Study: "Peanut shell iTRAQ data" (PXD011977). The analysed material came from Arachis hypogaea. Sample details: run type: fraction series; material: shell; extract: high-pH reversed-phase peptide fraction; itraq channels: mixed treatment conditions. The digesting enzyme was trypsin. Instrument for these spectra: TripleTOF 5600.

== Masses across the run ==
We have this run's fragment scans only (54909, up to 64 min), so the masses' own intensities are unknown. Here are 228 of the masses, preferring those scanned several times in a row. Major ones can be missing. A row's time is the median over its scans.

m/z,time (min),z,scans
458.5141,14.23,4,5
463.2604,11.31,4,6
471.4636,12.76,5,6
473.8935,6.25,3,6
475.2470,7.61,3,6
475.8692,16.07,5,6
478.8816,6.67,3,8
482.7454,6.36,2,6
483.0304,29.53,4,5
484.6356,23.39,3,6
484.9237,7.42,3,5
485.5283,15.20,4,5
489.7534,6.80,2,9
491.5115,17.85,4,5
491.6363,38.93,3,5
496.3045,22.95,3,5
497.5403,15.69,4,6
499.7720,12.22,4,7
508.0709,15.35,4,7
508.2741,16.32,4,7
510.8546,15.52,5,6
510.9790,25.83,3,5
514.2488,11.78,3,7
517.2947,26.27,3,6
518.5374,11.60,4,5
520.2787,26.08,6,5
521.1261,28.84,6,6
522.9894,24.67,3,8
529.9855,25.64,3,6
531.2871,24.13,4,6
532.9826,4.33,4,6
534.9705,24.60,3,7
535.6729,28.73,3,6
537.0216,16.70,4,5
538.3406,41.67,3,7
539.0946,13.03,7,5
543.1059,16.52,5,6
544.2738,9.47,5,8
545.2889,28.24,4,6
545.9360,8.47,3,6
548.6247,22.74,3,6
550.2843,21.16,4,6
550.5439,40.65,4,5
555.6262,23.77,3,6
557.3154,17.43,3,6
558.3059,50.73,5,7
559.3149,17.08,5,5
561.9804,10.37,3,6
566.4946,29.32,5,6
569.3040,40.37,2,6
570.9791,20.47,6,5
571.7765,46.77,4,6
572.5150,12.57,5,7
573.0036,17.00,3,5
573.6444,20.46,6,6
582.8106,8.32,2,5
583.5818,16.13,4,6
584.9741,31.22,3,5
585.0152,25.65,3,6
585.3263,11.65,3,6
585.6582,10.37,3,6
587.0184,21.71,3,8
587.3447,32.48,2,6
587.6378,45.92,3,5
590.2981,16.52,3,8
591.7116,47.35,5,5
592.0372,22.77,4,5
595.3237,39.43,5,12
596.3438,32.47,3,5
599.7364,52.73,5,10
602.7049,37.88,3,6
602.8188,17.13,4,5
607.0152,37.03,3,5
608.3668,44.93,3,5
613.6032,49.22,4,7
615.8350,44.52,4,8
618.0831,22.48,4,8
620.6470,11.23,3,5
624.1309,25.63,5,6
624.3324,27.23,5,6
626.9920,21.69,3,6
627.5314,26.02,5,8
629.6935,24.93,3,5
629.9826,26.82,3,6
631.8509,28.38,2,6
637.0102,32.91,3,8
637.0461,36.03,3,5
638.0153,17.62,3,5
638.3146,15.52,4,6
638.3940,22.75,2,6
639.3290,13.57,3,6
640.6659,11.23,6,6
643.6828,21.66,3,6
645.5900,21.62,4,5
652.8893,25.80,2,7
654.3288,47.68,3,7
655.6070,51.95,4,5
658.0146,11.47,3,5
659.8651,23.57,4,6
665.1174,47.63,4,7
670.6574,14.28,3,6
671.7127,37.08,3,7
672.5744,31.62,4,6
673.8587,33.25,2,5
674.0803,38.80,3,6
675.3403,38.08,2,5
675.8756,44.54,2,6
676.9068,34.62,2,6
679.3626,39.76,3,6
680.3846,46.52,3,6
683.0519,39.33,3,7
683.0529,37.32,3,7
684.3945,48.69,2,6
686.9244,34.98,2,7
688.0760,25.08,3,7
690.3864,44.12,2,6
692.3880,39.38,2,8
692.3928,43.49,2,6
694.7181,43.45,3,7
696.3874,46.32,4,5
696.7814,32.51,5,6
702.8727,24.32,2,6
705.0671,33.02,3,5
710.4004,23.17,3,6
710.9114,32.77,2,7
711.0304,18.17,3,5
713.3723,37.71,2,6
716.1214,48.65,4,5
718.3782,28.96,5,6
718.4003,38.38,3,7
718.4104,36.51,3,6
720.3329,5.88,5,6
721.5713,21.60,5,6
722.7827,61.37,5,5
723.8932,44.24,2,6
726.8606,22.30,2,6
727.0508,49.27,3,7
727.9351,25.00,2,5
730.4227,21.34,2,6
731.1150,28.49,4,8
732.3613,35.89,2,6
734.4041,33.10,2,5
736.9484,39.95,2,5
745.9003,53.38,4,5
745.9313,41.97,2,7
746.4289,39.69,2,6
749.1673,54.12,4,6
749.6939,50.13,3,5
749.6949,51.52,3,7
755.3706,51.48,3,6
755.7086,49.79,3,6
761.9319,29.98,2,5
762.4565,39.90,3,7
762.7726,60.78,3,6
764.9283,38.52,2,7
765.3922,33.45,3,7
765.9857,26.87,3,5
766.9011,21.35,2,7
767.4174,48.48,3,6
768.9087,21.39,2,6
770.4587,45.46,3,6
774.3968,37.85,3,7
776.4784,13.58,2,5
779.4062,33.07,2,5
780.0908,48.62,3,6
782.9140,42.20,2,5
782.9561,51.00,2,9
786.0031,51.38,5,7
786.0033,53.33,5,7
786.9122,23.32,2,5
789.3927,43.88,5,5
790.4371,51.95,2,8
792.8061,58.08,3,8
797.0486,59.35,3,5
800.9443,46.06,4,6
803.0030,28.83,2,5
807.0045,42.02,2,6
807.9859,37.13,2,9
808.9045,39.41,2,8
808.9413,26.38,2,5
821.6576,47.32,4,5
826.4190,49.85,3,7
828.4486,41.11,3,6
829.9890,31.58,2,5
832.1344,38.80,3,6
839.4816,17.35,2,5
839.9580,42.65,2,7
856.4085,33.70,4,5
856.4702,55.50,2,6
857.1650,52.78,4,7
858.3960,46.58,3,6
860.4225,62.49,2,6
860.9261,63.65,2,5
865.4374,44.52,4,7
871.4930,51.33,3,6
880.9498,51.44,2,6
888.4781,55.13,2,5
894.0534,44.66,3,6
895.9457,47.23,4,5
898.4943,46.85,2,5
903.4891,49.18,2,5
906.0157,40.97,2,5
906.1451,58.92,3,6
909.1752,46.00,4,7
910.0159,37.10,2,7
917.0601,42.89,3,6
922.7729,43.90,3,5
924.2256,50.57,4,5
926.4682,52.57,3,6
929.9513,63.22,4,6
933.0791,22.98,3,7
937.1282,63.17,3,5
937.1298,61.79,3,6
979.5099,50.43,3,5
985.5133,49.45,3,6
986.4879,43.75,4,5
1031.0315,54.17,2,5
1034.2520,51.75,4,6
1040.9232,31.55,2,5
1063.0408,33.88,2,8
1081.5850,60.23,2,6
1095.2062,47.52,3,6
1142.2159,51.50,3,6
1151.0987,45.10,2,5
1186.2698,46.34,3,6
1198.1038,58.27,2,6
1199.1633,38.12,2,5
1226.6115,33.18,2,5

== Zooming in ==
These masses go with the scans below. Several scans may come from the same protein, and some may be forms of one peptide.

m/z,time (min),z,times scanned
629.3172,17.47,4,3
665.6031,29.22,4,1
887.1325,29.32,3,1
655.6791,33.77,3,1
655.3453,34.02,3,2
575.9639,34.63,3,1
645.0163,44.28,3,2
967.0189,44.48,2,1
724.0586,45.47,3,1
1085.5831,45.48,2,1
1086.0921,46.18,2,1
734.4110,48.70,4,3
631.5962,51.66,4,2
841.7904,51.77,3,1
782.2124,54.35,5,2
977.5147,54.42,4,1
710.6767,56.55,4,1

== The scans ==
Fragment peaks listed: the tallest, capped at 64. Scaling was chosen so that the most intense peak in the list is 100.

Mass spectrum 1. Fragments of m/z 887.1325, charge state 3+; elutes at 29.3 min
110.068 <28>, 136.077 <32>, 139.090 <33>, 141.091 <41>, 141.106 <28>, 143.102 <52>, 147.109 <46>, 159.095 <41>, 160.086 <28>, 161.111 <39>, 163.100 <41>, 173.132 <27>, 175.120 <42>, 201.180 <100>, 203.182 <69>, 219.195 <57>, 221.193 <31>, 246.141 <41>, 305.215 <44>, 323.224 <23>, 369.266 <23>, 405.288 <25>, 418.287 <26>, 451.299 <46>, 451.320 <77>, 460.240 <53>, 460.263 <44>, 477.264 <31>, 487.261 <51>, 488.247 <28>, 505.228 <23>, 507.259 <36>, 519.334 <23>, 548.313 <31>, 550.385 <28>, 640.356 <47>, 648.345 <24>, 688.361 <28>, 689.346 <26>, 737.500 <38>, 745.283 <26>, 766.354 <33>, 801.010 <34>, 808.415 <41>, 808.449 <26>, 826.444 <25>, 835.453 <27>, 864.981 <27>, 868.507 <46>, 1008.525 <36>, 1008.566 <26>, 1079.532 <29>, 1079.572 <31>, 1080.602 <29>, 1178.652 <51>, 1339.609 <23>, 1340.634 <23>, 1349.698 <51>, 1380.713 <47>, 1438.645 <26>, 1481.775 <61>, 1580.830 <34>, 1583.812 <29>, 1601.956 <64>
Identified fragments: 175.120: y1, 507.259: y4, 808.415: y7, 1008.566: y9, 1079.572: y10, 1178.652: y11, 1380.713: y13, 737.500: b1, 369.266: b1^2, 640.356: b7^2, 1481.775: b9, 1580.830: b10, 826.444: b11^2, 1349.698: b8-17, 305.215: intact tag
Proposed sequence: [iTRAQ8plex]-K[iTRAQ8plex]PGESGDSDVASLSTLFANR
Estimated probability: 0.90
Close rivals: none
Source protein: Transcription elongation factor SPT5 (Ahy_A07g033903, A0A445CAI9)

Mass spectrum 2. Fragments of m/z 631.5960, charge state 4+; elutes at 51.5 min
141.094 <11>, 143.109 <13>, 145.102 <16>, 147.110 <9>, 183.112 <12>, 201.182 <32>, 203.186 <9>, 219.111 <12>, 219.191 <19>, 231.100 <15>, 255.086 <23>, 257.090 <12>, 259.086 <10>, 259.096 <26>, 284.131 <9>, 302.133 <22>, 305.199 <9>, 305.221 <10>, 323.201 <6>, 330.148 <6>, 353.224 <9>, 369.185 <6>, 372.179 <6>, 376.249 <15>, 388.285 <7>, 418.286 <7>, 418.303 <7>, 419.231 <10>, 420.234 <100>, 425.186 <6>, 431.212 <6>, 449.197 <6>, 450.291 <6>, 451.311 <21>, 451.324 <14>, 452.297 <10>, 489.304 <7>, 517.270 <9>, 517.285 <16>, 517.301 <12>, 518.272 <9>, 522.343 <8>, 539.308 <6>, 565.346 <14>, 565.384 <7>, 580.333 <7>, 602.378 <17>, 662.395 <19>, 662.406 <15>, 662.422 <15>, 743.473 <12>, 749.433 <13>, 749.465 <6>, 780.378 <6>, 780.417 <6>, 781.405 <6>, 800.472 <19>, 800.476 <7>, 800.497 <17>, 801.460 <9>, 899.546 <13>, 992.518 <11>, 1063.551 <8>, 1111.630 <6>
Identified fragments: 451.324: y1, 565.346: y2, 662.406: y3, 749.433: y4, 992.518: y6, 1063.551: y7, 420.234: b1, 517.285: b2, 800.476: b5, 899.546: b6, 323.201: y3-17^2, 1111.630: b8-18, 489.304: a2, 602.378: a3, 302.133: int TEA, 449.197: int TEAF
Proposed sequence: [iTRAQ8plex]-DPILGVTEAFLADQSPNK[iTRAQ8plex]
Estimated probability: 0.99
Close rivals: none
Source protein: Aspartate aminotransferase (Ahy_B03g066626, A0A445A4K0)

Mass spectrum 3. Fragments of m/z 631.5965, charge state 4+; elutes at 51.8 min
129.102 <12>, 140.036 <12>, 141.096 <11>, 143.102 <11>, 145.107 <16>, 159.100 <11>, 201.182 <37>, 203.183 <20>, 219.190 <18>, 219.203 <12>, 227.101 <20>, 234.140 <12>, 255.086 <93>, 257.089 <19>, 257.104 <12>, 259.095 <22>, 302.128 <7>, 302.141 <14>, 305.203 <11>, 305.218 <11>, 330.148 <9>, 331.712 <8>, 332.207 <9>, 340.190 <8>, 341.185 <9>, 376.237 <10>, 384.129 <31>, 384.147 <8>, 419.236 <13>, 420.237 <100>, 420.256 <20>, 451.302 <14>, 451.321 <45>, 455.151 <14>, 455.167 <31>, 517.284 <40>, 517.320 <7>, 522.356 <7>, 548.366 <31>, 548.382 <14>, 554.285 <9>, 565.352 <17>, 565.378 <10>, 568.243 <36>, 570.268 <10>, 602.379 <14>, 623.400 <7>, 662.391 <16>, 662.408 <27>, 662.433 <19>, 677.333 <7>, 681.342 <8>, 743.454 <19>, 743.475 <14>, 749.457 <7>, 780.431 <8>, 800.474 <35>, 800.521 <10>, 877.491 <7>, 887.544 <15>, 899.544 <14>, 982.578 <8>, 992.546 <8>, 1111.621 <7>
The same precursor as scan 2 and at about the same time. The peaks in common include that scan's b1, b2, b5, b6, y1, y2 and y3.
Identified fragments: 451.321: y1, 565.352: y2, 662.408: y3, 331.712: y3^2, 749.457: y4, 877.491: y5, 992.546: y6, 420.237: b1, 517.284: b2, 743.454: b4, 800.474: b5, 899.544: b6, 982.578: b7-18, 1111.621: b8-18, 602.379: a3
Proposed sequence: [iTRAQ8plex]-DPILGVTEAFLADQSPNK[iTRAQ8plex]
Estimated probability: 0.99
Close rivals: none
Source protein: Aspartate aminotransferase (Ahy_B03g066626, A0A445A4K0)

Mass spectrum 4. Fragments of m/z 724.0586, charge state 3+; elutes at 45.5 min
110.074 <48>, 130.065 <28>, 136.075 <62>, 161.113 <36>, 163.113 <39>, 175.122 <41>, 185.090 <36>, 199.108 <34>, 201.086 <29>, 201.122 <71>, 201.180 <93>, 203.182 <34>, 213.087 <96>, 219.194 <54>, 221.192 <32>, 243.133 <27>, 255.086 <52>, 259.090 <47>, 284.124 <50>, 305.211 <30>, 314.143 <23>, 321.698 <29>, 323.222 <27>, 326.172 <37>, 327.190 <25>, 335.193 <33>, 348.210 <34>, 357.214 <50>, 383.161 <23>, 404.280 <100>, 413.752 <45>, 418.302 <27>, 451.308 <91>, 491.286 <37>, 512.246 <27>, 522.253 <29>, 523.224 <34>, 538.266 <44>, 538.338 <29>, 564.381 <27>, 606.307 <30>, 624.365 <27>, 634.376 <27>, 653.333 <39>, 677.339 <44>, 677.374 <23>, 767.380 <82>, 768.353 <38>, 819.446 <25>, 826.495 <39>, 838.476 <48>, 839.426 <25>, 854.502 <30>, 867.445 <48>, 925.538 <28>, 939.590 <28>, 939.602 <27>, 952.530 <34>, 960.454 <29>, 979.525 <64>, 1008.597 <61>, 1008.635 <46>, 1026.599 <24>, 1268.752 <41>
Identified fragments: 404.280: b1, 321.698: b3^2, 357.214: b4^2, 826.495: b5, 413.752: b5^2, 939.590: b6, 1268.752: b9, 624.365: b3-18, 348.210: b4-18^2, 1008.597: b7-18, 110.074: imm. H, 305.211: intact tag
Proposed sequence: [iTRAQ8plex]-VHTALLSIEAETPDLIGS
Estimated probability: 0.90
Close rivals: none
Source protein: PCI domain-containing protein (Ahy_Scaffold1g107375, A0A444WVK7)

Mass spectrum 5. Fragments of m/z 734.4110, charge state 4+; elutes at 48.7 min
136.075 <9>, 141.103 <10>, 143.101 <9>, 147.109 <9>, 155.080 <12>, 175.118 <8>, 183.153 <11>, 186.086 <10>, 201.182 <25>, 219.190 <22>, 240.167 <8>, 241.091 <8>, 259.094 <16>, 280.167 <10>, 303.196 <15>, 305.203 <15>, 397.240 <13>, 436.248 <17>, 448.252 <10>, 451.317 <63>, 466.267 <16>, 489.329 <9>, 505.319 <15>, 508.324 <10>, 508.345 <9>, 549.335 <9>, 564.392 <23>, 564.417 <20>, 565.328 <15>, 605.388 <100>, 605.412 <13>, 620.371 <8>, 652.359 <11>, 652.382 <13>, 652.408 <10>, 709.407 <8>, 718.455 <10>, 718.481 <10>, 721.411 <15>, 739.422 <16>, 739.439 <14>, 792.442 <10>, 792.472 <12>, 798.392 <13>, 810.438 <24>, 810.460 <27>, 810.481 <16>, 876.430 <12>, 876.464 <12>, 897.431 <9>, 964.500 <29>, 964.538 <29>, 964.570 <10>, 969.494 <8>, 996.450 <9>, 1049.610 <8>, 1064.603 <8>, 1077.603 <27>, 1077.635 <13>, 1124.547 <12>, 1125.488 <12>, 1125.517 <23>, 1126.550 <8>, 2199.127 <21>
Identified fragments: 451.317: y1, 508.345: y2, 605.388: y3, 303.196: y3^2, 718.481: y4, 1064.603: y7, 505.319: b2, 652.408: b3, 739.422: b4, 810.460: b5, 964.538: b7, 1077.635: b8, 721.411: b4-18, 792.442: b5-18, 397.240: int PTVV, 466.267: int PAPTV, 565.328: int PAPTVV
Proposed sequence: [iTRAQ8plex]-SLFSAPGIPAPTVVSAASQMLPGK[iTRAQ8plex]
Estimated probability: 0.90
Close rivals: none
Source protein: SLH domain-containing protein (Ahy_B05g073956, A0A444YXI4)

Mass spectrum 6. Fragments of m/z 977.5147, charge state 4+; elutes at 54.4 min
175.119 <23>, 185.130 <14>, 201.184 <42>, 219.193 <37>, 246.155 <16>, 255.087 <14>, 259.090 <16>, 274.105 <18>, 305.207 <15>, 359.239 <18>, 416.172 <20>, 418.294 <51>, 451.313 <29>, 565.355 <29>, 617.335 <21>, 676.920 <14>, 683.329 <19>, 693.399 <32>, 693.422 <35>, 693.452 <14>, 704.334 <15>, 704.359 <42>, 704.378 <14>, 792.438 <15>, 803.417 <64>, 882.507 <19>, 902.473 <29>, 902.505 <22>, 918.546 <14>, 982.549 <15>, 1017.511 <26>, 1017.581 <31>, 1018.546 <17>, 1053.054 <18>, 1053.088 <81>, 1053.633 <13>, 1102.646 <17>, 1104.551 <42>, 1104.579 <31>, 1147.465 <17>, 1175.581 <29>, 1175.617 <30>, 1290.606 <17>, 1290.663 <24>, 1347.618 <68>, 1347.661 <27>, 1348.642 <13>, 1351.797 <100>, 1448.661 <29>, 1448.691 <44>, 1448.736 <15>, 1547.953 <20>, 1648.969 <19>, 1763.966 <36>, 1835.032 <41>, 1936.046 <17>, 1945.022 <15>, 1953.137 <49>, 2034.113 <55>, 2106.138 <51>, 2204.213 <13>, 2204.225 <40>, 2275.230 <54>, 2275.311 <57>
Identified fragments: 175.119: y1, 246.155: y2, 359.239: y3, 617.335: y5, 704.359: y6, 803.417: y7, 902.505: y8, 1017.511: y9, 1104.551: y10, 1175.581: y11, 1290.606: y12, 1347.618: y13, 1448.691: y14, 1945.022: y20, 418.294: b1, 565.355: b2, 693.422: b3, 1351.797: b6, 1547.953: b8, 1648.969: b9, 882.507: b10^2, 1835.032: b11, 2034.113: b13, 1017.581: b13^2, 1053.088: b14^2, 2204.225: b15, 1102.646: b15^2, 2275.311: b16, 259.090: int EE, 274.105: int TGD
Proposed sequence: [iTRAQ8plex]-LFQPEK[iTRAQ8plex]PVTN[Deamidated]AQAAVALATGDASDVVSEELAR
Estimated probability: 0.95
Close rivals: none
Source protein: SLH domain-containing protein (Ahy_B05g073956, A0A444YXI4)

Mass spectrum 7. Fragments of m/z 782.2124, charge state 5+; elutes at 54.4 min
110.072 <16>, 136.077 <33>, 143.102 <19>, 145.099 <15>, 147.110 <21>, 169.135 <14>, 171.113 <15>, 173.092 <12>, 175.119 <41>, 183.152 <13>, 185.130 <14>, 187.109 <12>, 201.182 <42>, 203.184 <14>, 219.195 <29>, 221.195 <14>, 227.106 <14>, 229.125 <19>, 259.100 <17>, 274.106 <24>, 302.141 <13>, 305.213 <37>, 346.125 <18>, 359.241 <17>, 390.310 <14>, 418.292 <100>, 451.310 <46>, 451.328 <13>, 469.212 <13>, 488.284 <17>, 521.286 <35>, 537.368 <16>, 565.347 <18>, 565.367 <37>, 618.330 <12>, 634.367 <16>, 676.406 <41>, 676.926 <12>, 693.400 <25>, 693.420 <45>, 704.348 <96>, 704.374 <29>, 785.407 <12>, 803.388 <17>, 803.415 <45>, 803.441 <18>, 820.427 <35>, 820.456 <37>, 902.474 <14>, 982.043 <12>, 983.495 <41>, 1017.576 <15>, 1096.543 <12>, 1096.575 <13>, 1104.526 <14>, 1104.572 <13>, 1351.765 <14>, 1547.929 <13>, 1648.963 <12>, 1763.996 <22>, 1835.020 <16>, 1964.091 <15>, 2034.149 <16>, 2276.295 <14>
Same neutral mass as scan 6, in a different charge state and at about the same time. Shared peaks include that scan's b11, b13, b13^2, y1, y3, y6, y7 and y10.
Identified fragments: 175.119: y1, 359.241: y3, 488.284: y4, 704.348: y6, 803.415: y7, 902.474: y8, 1104.572: y10, 418.292: b1, 565.367: b2, 693.420: b3, 676.406: b6^2, 1547.929: b8, 1648.963: b9, 1763.996: b10, 1835.020: b11, 982.043: b12^2, 2034.149: b13, 1017.576: b13^2, 229.125: y2-17, 785.407: y7-18, 537.368: a2, 171.113: int AV, 173.092: int AT, 305.213: intact tag
Proposed sequence: [iTRAQ8plex]-LFQPEK[iTRAQ8plex]PVTN[Deamidated]AQAAVALATGDASDVVSEELAR
Estimated probability: 0.95
Close rivals: none
Source protein: SLH domain-containing protein (Ahy_B05g073956, A0A444YXI4)

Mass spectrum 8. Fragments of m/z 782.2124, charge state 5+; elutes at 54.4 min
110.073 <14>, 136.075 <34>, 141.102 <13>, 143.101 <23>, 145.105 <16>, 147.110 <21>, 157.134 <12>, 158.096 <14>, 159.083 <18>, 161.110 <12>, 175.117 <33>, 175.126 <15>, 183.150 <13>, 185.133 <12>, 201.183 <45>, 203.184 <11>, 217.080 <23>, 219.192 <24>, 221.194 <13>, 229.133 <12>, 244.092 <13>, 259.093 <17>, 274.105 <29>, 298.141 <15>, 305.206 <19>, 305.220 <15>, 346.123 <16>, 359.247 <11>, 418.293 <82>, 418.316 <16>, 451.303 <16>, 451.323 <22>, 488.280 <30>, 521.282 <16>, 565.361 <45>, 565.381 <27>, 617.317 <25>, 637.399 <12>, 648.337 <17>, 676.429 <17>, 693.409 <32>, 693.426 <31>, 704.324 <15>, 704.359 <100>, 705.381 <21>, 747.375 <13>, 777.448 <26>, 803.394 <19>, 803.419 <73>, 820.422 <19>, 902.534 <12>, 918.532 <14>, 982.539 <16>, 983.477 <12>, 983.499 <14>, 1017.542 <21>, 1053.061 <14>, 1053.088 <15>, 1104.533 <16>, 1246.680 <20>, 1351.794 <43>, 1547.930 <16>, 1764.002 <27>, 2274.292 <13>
Same precursor as scan 7 and at about the same time. The peaks in common include scan 7's b2, b3, b8, b10, y1, y4, y6 and y7.
Identified fragments: 175.117: y1, 488.280: y4, 617.317: y5, 704.359: y6, 803.419: y7, 1104.533: y10, 418.293: b1, 565.361: b2, 693.426: b3, 1351.794: b6, 1547.930: b8, 1764.002: b10, 1053.088: b14^2, 229.133: y2-17, 244.092: int GDA, 346.123: int SEE
Proposed sequence: [iTRAQ8plex]-LFQPEK[iTRAQ8plex]PVTN[Deamidated]AQAAVALATGDASDVVSEELAR
Estimated probability: 0.85
Close rivals: something else (0.15)
Source protein: SLH domain-containing protein (Ahy_B05g073956, A0A444YXI4)

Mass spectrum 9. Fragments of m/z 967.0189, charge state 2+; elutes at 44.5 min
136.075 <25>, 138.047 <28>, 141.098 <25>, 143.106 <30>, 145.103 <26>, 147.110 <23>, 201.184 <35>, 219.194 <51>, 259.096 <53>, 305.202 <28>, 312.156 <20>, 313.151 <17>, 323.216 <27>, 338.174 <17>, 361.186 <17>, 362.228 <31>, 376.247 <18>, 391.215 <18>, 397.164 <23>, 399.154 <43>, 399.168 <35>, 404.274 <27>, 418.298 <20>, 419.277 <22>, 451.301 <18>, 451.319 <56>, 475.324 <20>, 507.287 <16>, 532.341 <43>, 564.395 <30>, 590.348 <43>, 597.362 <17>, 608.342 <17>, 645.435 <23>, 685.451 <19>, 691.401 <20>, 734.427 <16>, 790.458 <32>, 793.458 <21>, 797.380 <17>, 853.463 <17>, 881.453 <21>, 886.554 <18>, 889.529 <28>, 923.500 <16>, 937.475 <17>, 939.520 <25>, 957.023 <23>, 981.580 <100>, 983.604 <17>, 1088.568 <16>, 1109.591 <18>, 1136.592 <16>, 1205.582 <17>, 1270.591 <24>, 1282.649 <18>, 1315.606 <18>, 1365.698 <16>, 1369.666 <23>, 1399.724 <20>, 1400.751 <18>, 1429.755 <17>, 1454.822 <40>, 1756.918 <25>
Identified fragments: 451.319: y1, 564.395: y2, 939.520: y5, 362.228: b1, 475.324: b2, 590.348: b3, 881.453: b6, 1369.666: b10, 790.458: y4-18
Proposed sequence: [iTRAQ8plex]-GLDFSGLMEDIK[iTRAQ8plex]
Estimated probability: 0.99
Close rivals: none
Source protein: Aspartate aminotransferase (Ahy_B03g066626, A0A445A4K0)

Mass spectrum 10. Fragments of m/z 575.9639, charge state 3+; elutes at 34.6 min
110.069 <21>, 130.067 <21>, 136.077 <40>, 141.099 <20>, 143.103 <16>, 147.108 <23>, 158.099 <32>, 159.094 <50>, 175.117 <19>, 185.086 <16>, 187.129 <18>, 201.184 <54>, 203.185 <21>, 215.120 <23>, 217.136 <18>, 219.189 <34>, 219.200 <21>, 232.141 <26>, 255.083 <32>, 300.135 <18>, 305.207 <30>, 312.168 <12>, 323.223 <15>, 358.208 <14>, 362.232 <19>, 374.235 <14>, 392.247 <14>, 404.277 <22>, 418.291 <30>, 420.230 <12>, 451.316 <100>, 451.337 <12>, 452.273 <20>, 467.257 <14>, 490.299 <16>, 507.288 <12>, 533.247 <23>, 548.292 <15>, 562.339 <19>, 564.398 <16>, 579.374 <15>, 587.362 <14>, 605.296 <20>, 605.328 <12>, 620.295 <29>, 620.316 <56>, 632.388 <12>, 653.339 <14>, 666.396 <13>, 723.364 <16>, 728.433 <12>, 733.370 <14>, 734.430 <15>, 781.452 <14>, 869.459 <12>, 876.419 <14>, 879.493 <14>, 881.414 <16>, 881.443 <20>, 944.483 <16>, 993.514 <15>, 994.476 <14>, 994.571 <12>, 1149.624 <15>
Identified fragments: 175.117: y1, 232.141: y2, 620.316: y6, 362.232: b1, 490.299: b2, 993.514: b6
Proposed sequence: [iTRAQ8plex]-GQNFELIPFGSGR
Estimated probability: 0.90
Close rivals: none
Source protein: Cytochrome P450 (Ahy_A08g037846, A0A445BRY3)

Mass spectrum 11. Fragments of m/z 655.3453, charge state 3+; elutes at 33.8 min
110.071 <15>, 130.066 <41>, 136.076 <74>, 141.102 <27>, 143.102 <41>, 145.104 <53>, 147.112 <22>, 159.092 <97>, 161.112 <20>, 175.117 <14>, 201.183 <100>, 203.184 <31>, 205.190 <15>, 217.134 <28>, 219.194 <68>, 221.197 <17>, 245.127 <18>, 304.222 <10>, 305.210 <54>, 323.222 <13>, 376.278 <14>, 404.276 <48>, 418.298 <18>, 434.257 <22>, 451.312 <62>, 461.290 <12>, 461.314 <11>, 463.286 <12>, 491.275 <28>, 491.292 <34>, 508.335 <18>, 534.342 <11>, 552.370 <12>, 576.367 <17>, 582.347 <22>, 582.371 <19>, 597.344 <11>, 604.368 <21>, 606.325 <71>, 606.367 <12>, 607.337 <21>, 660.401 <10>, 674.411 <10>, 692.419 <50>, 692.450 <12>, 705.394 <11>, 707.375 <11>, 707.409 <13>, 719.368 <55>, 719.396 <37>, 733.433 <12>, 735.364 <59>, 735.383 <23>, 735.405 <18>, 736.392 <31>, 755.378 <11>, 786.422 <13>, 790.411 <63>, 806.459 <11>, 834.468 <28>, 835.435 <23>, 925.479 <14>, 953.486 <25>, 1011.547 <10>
Identified fragments: 451.312: y1, 1011.547: y6, 434.257: b1, 491.275: b2, 604.368: b3, 719.396: b4, 790.411: b5, 953.486: b6, 463.286: a2, 576.367: a3, 136.076: imm. Y, 159.092: imm. W, 305.210: intact tag
Proposed sequence: [iTRAQ8plex]-EGLDAYWGSVMK[iTRAQ8plex]
Estimated probability: 0.99
Close rivals: none
Source protein: Amine oxidase domain-containing protein (Ahy_A03g014103, A0A445DX77)

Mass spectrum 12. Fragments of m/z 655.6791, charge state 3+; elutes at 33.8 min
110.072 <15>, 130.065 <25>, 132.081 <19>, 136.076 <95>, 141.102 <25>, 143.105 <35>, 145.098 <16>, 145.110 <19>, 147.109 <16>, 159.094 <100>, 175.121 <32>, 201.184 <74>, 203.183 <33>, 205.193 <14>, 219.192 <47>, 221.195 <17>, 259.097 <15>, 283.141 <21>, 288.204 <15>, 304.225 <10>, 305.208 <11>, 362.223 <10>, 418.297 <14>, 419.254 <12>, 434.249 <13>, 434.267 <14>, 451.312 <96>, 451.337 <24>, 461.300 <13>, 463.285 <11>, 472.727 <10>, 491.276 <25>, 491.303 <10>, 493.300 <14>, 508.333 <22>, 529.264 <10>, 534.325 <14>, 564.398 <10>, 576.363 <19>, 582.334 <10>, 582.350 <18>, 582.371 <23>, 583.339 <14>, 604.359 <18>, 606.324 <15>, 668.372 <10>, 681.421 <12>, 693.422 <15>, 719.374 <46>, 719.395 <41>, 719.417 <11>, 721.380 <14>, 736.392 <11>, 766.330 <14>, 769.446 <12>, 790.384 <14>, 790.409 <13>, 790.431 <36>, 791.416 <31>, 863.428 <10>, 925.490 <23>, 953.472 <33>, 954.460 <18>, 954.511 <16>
Identified fragments: 451.312: y1, 582.350: y2, 681.421: y3, 434.249: b1, 491.276: b2, 604.359: b3, 719.395: b4, 790.431: b5, 953.472: b6, 463.285: a2, 576.363: a3, 925.490: a6, 136.076: imm. Y, 159.094: imm. W, 305.208: intact tag
Proposed sequence: [iTRAQ8plex]-EGLDAYWGSVMK[iTRAQ8plex] isolated at M+1
Estimated probability: 0.99
Close rivals: none
Source protein: Amine oxidase domain-containing protein (Ahy_A03g014103, A0A445DX77)

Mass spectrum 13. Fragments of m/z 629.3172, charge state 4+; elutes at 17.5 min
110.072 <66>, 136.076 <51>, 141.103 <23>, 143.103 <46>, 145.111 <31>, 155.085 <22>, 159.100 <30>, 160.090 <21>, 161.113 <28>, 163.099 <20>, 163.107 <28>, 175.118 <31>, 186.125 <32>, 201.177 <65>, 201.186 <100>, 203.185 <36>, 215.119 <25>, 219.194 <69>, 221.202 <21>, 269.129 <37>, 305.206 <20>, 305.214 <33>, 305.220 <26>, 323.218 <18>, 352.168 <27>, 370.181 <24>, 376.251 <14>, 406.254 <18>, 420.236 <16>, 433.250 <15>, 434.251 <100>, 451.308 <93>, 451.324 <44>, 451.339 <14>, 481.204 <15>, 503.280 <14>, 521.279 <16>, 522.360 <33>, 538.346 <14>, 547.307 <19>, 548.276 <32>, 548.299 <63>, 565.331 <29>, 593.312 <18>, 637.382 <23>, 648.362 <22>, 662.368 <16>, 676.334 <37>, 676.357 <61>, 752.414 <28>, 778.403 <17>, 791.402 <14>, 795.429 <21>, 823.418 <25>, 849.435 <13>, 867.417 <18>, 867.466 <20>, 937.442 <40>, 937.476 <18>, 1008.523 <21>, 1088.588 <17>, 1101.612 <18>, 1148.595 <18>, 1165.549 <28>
Identified fragments: 451.324: y1, 522.360: y2, 637.382: y3, 752.414: y4, 434.251: b1, 548.299: b2, 676.357: b3, 823.418: b4, 937.476: b5, 849.435: y5-18, 406.254: a1, 648.362: a3, 795.429: a4, 305.214: intact tag
Proposed sequence: [iTRAQ8plex]-ENQFNVEPGNTLDDDAK[iTRAQ8plex]
Estimated probability: 0.99
Close rivals: none
Source protein: SLH domain-containing protein (Ahy_B05g073956, A0A444YXI4)

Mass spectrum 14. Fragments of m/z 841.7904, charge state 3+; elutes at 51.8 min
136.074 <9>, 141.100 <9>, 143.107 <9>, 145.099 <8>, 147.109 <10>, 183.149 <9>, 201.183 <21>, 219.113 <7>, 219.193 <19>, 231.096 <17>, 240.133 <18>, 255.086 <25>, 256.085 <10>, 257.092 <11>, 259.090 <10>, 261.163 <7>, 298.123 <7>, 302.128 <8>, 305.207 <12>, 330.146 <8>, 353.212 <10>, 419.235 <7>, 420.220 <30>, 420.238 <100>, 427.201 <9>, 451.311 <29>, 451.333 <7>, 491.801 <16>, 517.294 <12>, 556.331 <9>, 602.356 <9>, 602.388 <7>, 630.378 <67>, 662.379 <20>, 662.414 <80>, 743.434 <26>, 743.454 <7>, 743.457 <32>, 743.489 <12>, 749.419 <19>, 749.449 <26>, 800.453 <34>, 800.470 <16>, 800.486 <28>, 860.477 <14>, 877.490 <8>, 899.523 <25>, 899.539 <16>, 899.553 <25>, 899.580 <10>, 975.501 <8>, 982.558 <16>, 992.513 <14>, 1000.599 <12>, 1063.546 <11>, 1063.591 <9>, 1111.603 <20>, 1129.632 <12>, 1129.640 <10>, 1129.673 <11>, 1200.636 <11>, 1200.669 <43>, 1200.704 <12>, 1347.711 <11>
The same neutral mass as scan 2, at another charge and at about the same time. Shared peaks include scan 2's b1, b2, b5, b6, y3, y4 and y6.
Identified fragments: 451.311: y1, 662.414: y3, 749.449: y4, 877.490: y5, 992.513: y6, 420.238: b1, 517.294: b2, 630.378: b3, 743.457: b4, 800.486: b5, 899.553: b6, 1000.599: b7, 1129.640: b8, 1200.669: b9, 860.477: y5-17, 975.501: y6-17, 602.388: a3, 219.113: int AF, 231.096: int TE
Proposed sequence: [iTRAQ8plex]-DPILGVTEAFLADQSPNK[iTRAQ8plex]
Estimated probability: 0.99
Close rivals: none
Source protein: Aspartate aminotransferase (Ahy_B03g066626, A0A445A4K0)

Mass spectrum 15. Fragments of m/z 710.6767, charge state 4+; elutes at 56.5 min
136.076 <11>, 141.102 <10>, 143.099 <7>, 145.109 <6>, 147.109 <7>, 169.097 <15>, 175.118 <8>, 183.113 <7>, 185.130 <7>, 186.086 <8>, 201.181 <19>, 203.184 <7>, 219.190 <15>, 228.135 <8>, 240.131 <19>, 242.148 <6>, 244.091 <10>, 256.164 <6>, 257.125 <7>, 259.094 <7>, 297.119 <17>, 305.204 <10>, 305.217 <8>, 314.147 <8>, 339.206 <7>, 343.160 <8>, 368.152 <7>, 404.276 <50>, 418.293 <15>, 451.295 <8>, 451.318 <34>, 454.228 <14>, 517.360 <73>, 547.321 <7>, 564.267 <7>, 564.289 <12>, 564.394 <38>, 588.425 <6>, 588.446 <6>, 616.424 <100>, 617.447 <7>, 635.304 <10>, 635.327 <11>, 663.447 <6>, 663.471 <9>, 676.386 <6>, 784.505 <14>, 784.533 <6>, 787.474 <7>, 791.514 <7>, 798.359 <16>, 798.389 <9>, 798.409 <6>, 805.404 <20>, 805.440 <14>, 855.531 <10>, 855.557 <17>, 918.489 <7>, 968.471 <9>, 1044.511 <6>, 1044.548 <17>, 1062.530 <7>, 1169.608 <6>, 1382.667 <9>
Identified fragments: 451.318: y1, 564.394: y2, 663.471: y3, 791.514: y4, 404.276: b1, 517.360: b2, 616.424: b3, 784.533: b5, 855.557: b6, 588.446: a3, 240.131: int PAA, 242.148: int AAV, 256.164: int ALA, 343.160: int VDQ, 454.228: int PAAVD
Proposed sequence: [iTRAQ8plex]-VLVPAAVDQVQGQALAALQVLK[iTRAQ8plex]
Estimated probability: 0.90
Close rivals: none
Source protein: SLH domain-containing protein (Ahy_B05g073956, A0A444YXI4)

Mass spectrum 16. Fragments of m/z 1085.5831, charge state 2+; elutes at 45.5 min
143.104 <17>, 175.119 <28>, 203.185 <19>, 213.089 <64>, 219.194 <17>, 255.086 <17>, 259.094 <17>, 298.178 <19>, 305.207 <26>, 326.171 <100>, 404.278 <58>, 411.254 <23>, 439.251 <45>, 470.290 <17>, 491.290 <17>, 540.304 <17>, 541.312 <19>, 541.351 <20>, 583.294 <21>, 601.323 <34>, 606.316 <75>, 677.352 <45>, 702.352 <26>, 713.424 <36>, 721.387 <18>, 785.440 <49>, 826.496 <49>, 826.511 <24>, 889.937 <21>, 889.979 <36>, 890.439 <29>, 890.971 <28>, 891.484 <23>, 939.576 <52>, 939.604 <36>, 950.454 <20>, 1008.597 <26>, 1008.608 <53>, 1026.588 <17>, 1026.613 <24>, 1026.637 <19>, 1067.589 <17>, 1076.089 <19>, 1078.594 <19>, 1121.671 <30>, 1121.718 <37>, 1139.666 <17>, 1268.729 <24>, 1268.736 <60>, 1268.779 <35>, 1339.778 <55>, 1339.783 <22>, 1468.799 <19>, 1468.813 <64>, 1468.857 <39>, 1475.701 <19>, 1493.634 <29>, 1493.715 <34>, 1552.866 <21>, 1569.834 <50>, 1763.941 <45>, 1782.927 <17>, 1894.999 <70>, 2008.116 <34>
The same neutral mass as scan 4, at another charge and at about the same time. Recurring here: that scan's b1, b5, b6 and b9.
Identified fragments: 601.323: y6, 404.278: b1, 713.424: b4, 826.511: b5, 939.604: b6, 1026.613: b7, 1268.736: b9, 1339.783: b10, 1468.813: b11, 785.440: b12^2, 891.484: b14^2, 2008.116: b16, 1008.608: b7-18, 1121.718: b8-18, 1763.941: b14-18, 326.171: int PDL, 439.251: int PDLI
Proposed sequence: [iTRAQ8plex]-VHTALLSIEAETPDLIGS
Estimated probability: 0.99
Close rivals: none
Source protein: PCI domain-containing protein (Ahy_Scaffold1g107375, A0A444WVK7)

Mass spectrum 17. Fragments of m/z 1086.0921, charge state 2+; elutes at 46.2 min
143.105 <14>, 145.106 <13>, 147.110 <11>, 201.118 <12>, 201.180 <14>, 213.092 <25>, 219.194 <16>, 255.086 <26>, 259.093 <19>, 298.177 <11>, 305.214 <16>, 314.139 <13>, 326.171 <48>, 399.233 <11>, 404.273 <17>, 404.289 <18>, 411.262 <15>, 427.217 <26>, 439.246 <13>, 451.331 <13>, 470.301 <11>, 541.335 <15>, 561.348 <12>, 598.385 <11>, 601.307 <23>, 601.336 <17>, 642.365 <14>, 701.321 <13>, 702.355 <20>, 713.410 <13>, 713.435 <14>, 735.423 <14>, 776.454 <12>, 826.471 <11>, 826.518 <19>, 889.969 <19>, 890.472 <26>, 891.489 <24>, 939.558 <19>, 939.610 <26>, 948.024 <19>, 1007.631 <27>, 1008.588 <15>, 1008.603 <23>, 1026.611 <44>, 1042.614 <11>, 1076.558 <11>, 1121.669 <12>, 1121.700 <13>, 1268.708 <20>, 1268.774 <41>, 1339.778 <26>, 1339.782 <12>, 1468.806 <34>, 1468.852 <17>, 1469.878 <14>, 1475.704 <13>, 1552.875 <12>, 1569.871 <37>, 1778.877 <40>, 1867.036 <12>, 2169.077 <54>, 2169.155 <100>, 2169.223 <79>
Identified fragments: 601.307: y6, 702.355: y7, 404.273: b1, 541.335: b2, 713.435: b4, 826.518: b5, 939.610: b6, 1026.611: b7, 1268.774: b9, 1339.782: b10, 1468.852: b11, 1569.871: b12, 891.489: b14^2, 948.024: b15^2, 1008.603: b7-18, 1121.700: b8-18, 326.171: int PDL, 427.217: int TPDL, 305.214: intact tag
Proposed sequence: [iTRAQ8plex]-VHTALLSIEAETPDLIGS isolated at M+1
Estimated probability: 0.99
Close rivals: none
Source protein: PCI domain-containing protein (Ahy_Scaffold1g107375, A0A444WVK7)

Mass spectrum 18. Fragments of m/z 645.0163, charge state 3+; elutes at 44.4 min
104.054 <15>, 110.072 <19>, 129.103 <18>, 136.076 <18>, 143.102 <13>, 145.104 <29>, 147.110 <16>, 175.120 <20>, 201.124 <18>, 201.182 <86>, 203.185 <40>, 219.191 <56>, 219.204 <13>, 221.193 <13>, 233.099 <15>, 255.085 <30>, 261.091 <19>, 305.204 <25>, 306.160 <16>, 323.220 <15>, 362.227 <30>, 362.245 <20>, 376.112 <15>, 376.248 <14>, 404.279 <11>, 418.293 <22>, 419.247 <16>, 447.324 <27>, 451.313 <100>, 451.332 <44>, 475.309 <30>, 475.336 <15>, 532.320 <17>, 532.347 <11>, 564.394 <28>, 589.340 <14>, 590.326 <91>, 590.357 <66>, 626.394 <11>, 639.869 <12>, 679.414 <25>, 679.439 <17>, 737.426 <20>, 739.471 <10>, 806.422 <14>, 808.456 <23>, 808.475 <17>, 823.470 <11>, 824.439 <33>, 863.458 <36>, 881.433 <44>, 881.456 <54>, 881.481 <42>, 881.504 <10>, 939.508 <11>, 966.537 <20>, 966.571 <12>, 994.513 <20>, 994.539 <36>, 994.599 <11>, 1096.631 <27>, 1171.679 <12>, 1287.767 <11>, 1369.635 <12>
The same neutral mass as scan 9, in a different charge state and at about the same time. Shared peaks include scan 9's b1, b3, b6, y1, y2 and y5.
Identified fragments: 451.313: y1, 564.394: y2, 679.439: y3, 808.475: y4, 939.508: y5, 362.227: b1, 475.309: b2, 590.357: b3, 737.426: b4, 824.439: b5, 881.456: b6, 994.539: b7, 1369.635: b10, 590.326: y8-17^2, 806.422: b5-18, 863.458: b6-18, 447.324: a2, 376.112: int MED, 104.054: imm. M
Proposed sequence: [iTRAQ8plex]-GLDFSGLMEDIK[iTRAQ8plex]
Estimated probability: 0.99
Close rivals: none
Source protein: Aspartate aminotransferase (Ahy_B03g066626, A0A445A4K0)

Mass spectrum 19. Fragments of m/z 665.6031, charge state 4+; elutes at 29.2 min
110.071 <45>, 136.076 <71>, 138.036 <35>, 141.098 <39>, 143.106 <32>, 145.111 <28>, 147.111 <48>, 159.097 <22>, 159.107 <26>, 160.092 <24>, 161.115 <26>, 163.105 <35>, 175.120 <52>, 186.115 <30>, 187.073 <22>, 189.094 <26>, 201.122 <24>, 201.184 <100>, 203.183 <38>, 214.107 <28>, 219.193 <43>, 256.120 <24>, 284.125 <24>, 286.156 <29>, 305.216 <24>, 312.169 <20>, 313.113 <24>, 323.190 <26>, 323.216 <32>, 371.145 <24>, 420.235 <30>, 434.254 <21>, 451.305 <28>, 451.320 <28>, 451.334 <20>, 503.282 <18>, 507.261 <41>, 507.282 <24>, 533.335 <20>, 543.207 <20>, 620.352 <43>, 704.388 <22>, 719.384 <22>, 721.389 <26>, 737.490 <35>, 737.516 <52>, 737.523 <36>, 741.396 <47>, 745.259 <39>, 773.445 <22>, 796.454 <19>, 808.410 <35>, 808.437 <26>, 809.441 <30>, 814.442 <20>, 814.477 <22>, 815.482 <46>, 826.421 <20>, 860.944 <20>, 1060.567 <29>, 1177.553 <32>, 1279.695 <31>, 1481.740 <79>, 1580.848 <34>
The same neutral mass as scan 1, in a different charge state and at about the same time. The peaks in common include scan 1's b1, b10, y1 and y4.
Identified fragments: 175.120: y1, 507.261: y4, 620.352: y5, 721.389: y6, 808.437: y7, 737.516: b1, 1279.695: b7, 1481.740: b9, 741.396: b9^2, 1580.848: b10, 860.944: b12-18^2, 284.125: int PGE, 543.207: int PGESGD
Proposed sequence: [iTRAQ8plex]-K[iTRAQ8plex]PGESGDSDVASLSTLFANR
Estimated probability: 0.90
Close rivals: none
Source protein: Transcription elongation factor SPT5 (Ahy_A07g033903, A0A445CAI9)

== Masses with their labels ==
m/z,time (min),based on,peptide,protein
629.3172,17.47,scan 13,[iTRAQ8plex]-ENQFNVEPGNTLDDDAK[iTRAQ8plex],SLH domain-containing protein (A0A444YXI4)
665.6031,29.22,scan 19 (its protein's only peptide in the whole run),[iTRAQ8plex]-K[iTRAQ8plex]PGESGDSDVASLSTLFANR,Transcription elongation factor SPT5 (A0A445CAI9) (rests on one peptide)
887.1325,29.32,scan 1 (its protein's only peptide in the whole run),[iTRAQ8plex]-K[iTRAQ8plex]PGESGDSDVASLSTLFANR,Transcription elongation factor SPT5 (A0A445CAI9) (rests on one peptide)
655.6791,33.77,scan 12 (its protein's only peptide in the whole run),[iTRAQ8plex]-EGLDAYWGSVMK[iTRAQ8plex] isolated at M+1,Amine oxidase domain-containing protein (A0A445DX77) (rests on one peptide)
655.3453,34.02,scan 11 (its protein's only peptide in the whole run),[iTRAQ8plex]-EGLDAYWGSVMK[iTRAQ8plex],Amine oxidase domain-containing protein (A0A445DX77) (rests on one peptide)
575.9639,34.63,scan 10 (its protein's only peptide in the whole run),[iTRAQ8plex]-GQNFELIPFGSGR,Cytochrome P450 (A0A445BRY3) (rests on one peptide)
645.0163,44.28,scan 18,[iTRAQ8plex]-GLDFSGLMEDIK[iTRAQ8plex],Aspartate aminotransferase (A0A445A4K0)
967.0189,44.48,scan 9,[iTRAQ8plex]-GLDFSGLMEDIK[iTRAQ8plex],Aspartate aminotransferase (A0A445A4K0)
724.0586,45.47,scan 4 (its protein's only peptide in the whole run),[iTRAQ8plex]-VHTALLSIEAETPDLIGS,PCI domain-containing protein (A0A444WVK7) (rests on one peptide)
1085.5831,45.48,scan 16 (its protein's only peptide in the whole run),[iTRAQ8plex]-VHTALLSIEAETPDLIGS,PCI domain-containing protein (A0A444WVK7) (rests on one peptide)
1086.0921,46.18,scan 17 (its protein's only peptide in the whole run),[iTRAQ8plex]-VHTALLSIEAETPDLIGS isolated at M+1,PCI domain-containing protein (A0A444WVK7) (rests on one peptide)
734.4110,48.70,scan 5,[iTRAQ8plex]-SLFSAPGIPAPTVVSAASQMLPGK[iTRAQ8plex],SLH domain-containing protein (A0A444YXI4)
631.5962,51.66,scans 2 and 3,[iTRAQ8plex]-DPILGVTEAFLADQSPNK[iTRAQ8plex],Aspartate aminotransferase (A0A445A4K0)
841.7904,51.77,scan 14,[iTRAQ8plex]-DPILGVTEAFLADQSPNK[iTRAQ8plex],Aspartate aminotransferase (A0A445A4K0)
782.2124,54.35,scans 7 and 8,[iTRAQ8plex]-LFQPEK[iTRAQ8plex]PVTN[Deamidated]AQAAVALATGDASDVVSEELAR,SLH domain-containing protein (A0A444YXI4)
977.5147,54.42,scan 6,[iTRAQ8plex]-LFQPEK[iTRAQ8plex]PVTN[Deamidated]AQAAVALATGDASDVVSEELAR,SLH domain-containing protein (A0A444YXI4)
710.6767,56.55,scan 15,[iTRAQ8plex]-VLVPAAVDQVQGQALAALQVLK[iTRAQ8plex],SLH domain-containing protein (A0A444YXI4)

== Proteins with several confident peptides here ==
- Scans 2, 3, 9, 14 and 18: 2 peptides of Aspartate aminotransferase (Ahy_B03g066626, A0A445A4K0). These scans cover residues 37-54 and 181-192 of its 425 residues.
- Scans 5, 6, 7, 8, 13 and 15: 4 peptides of SLH domain-containing protein (Ahy_B05g073956, A0A444YXI4). These scans cover residues 277-293, 402-447 and 613-644 of its 950 residues.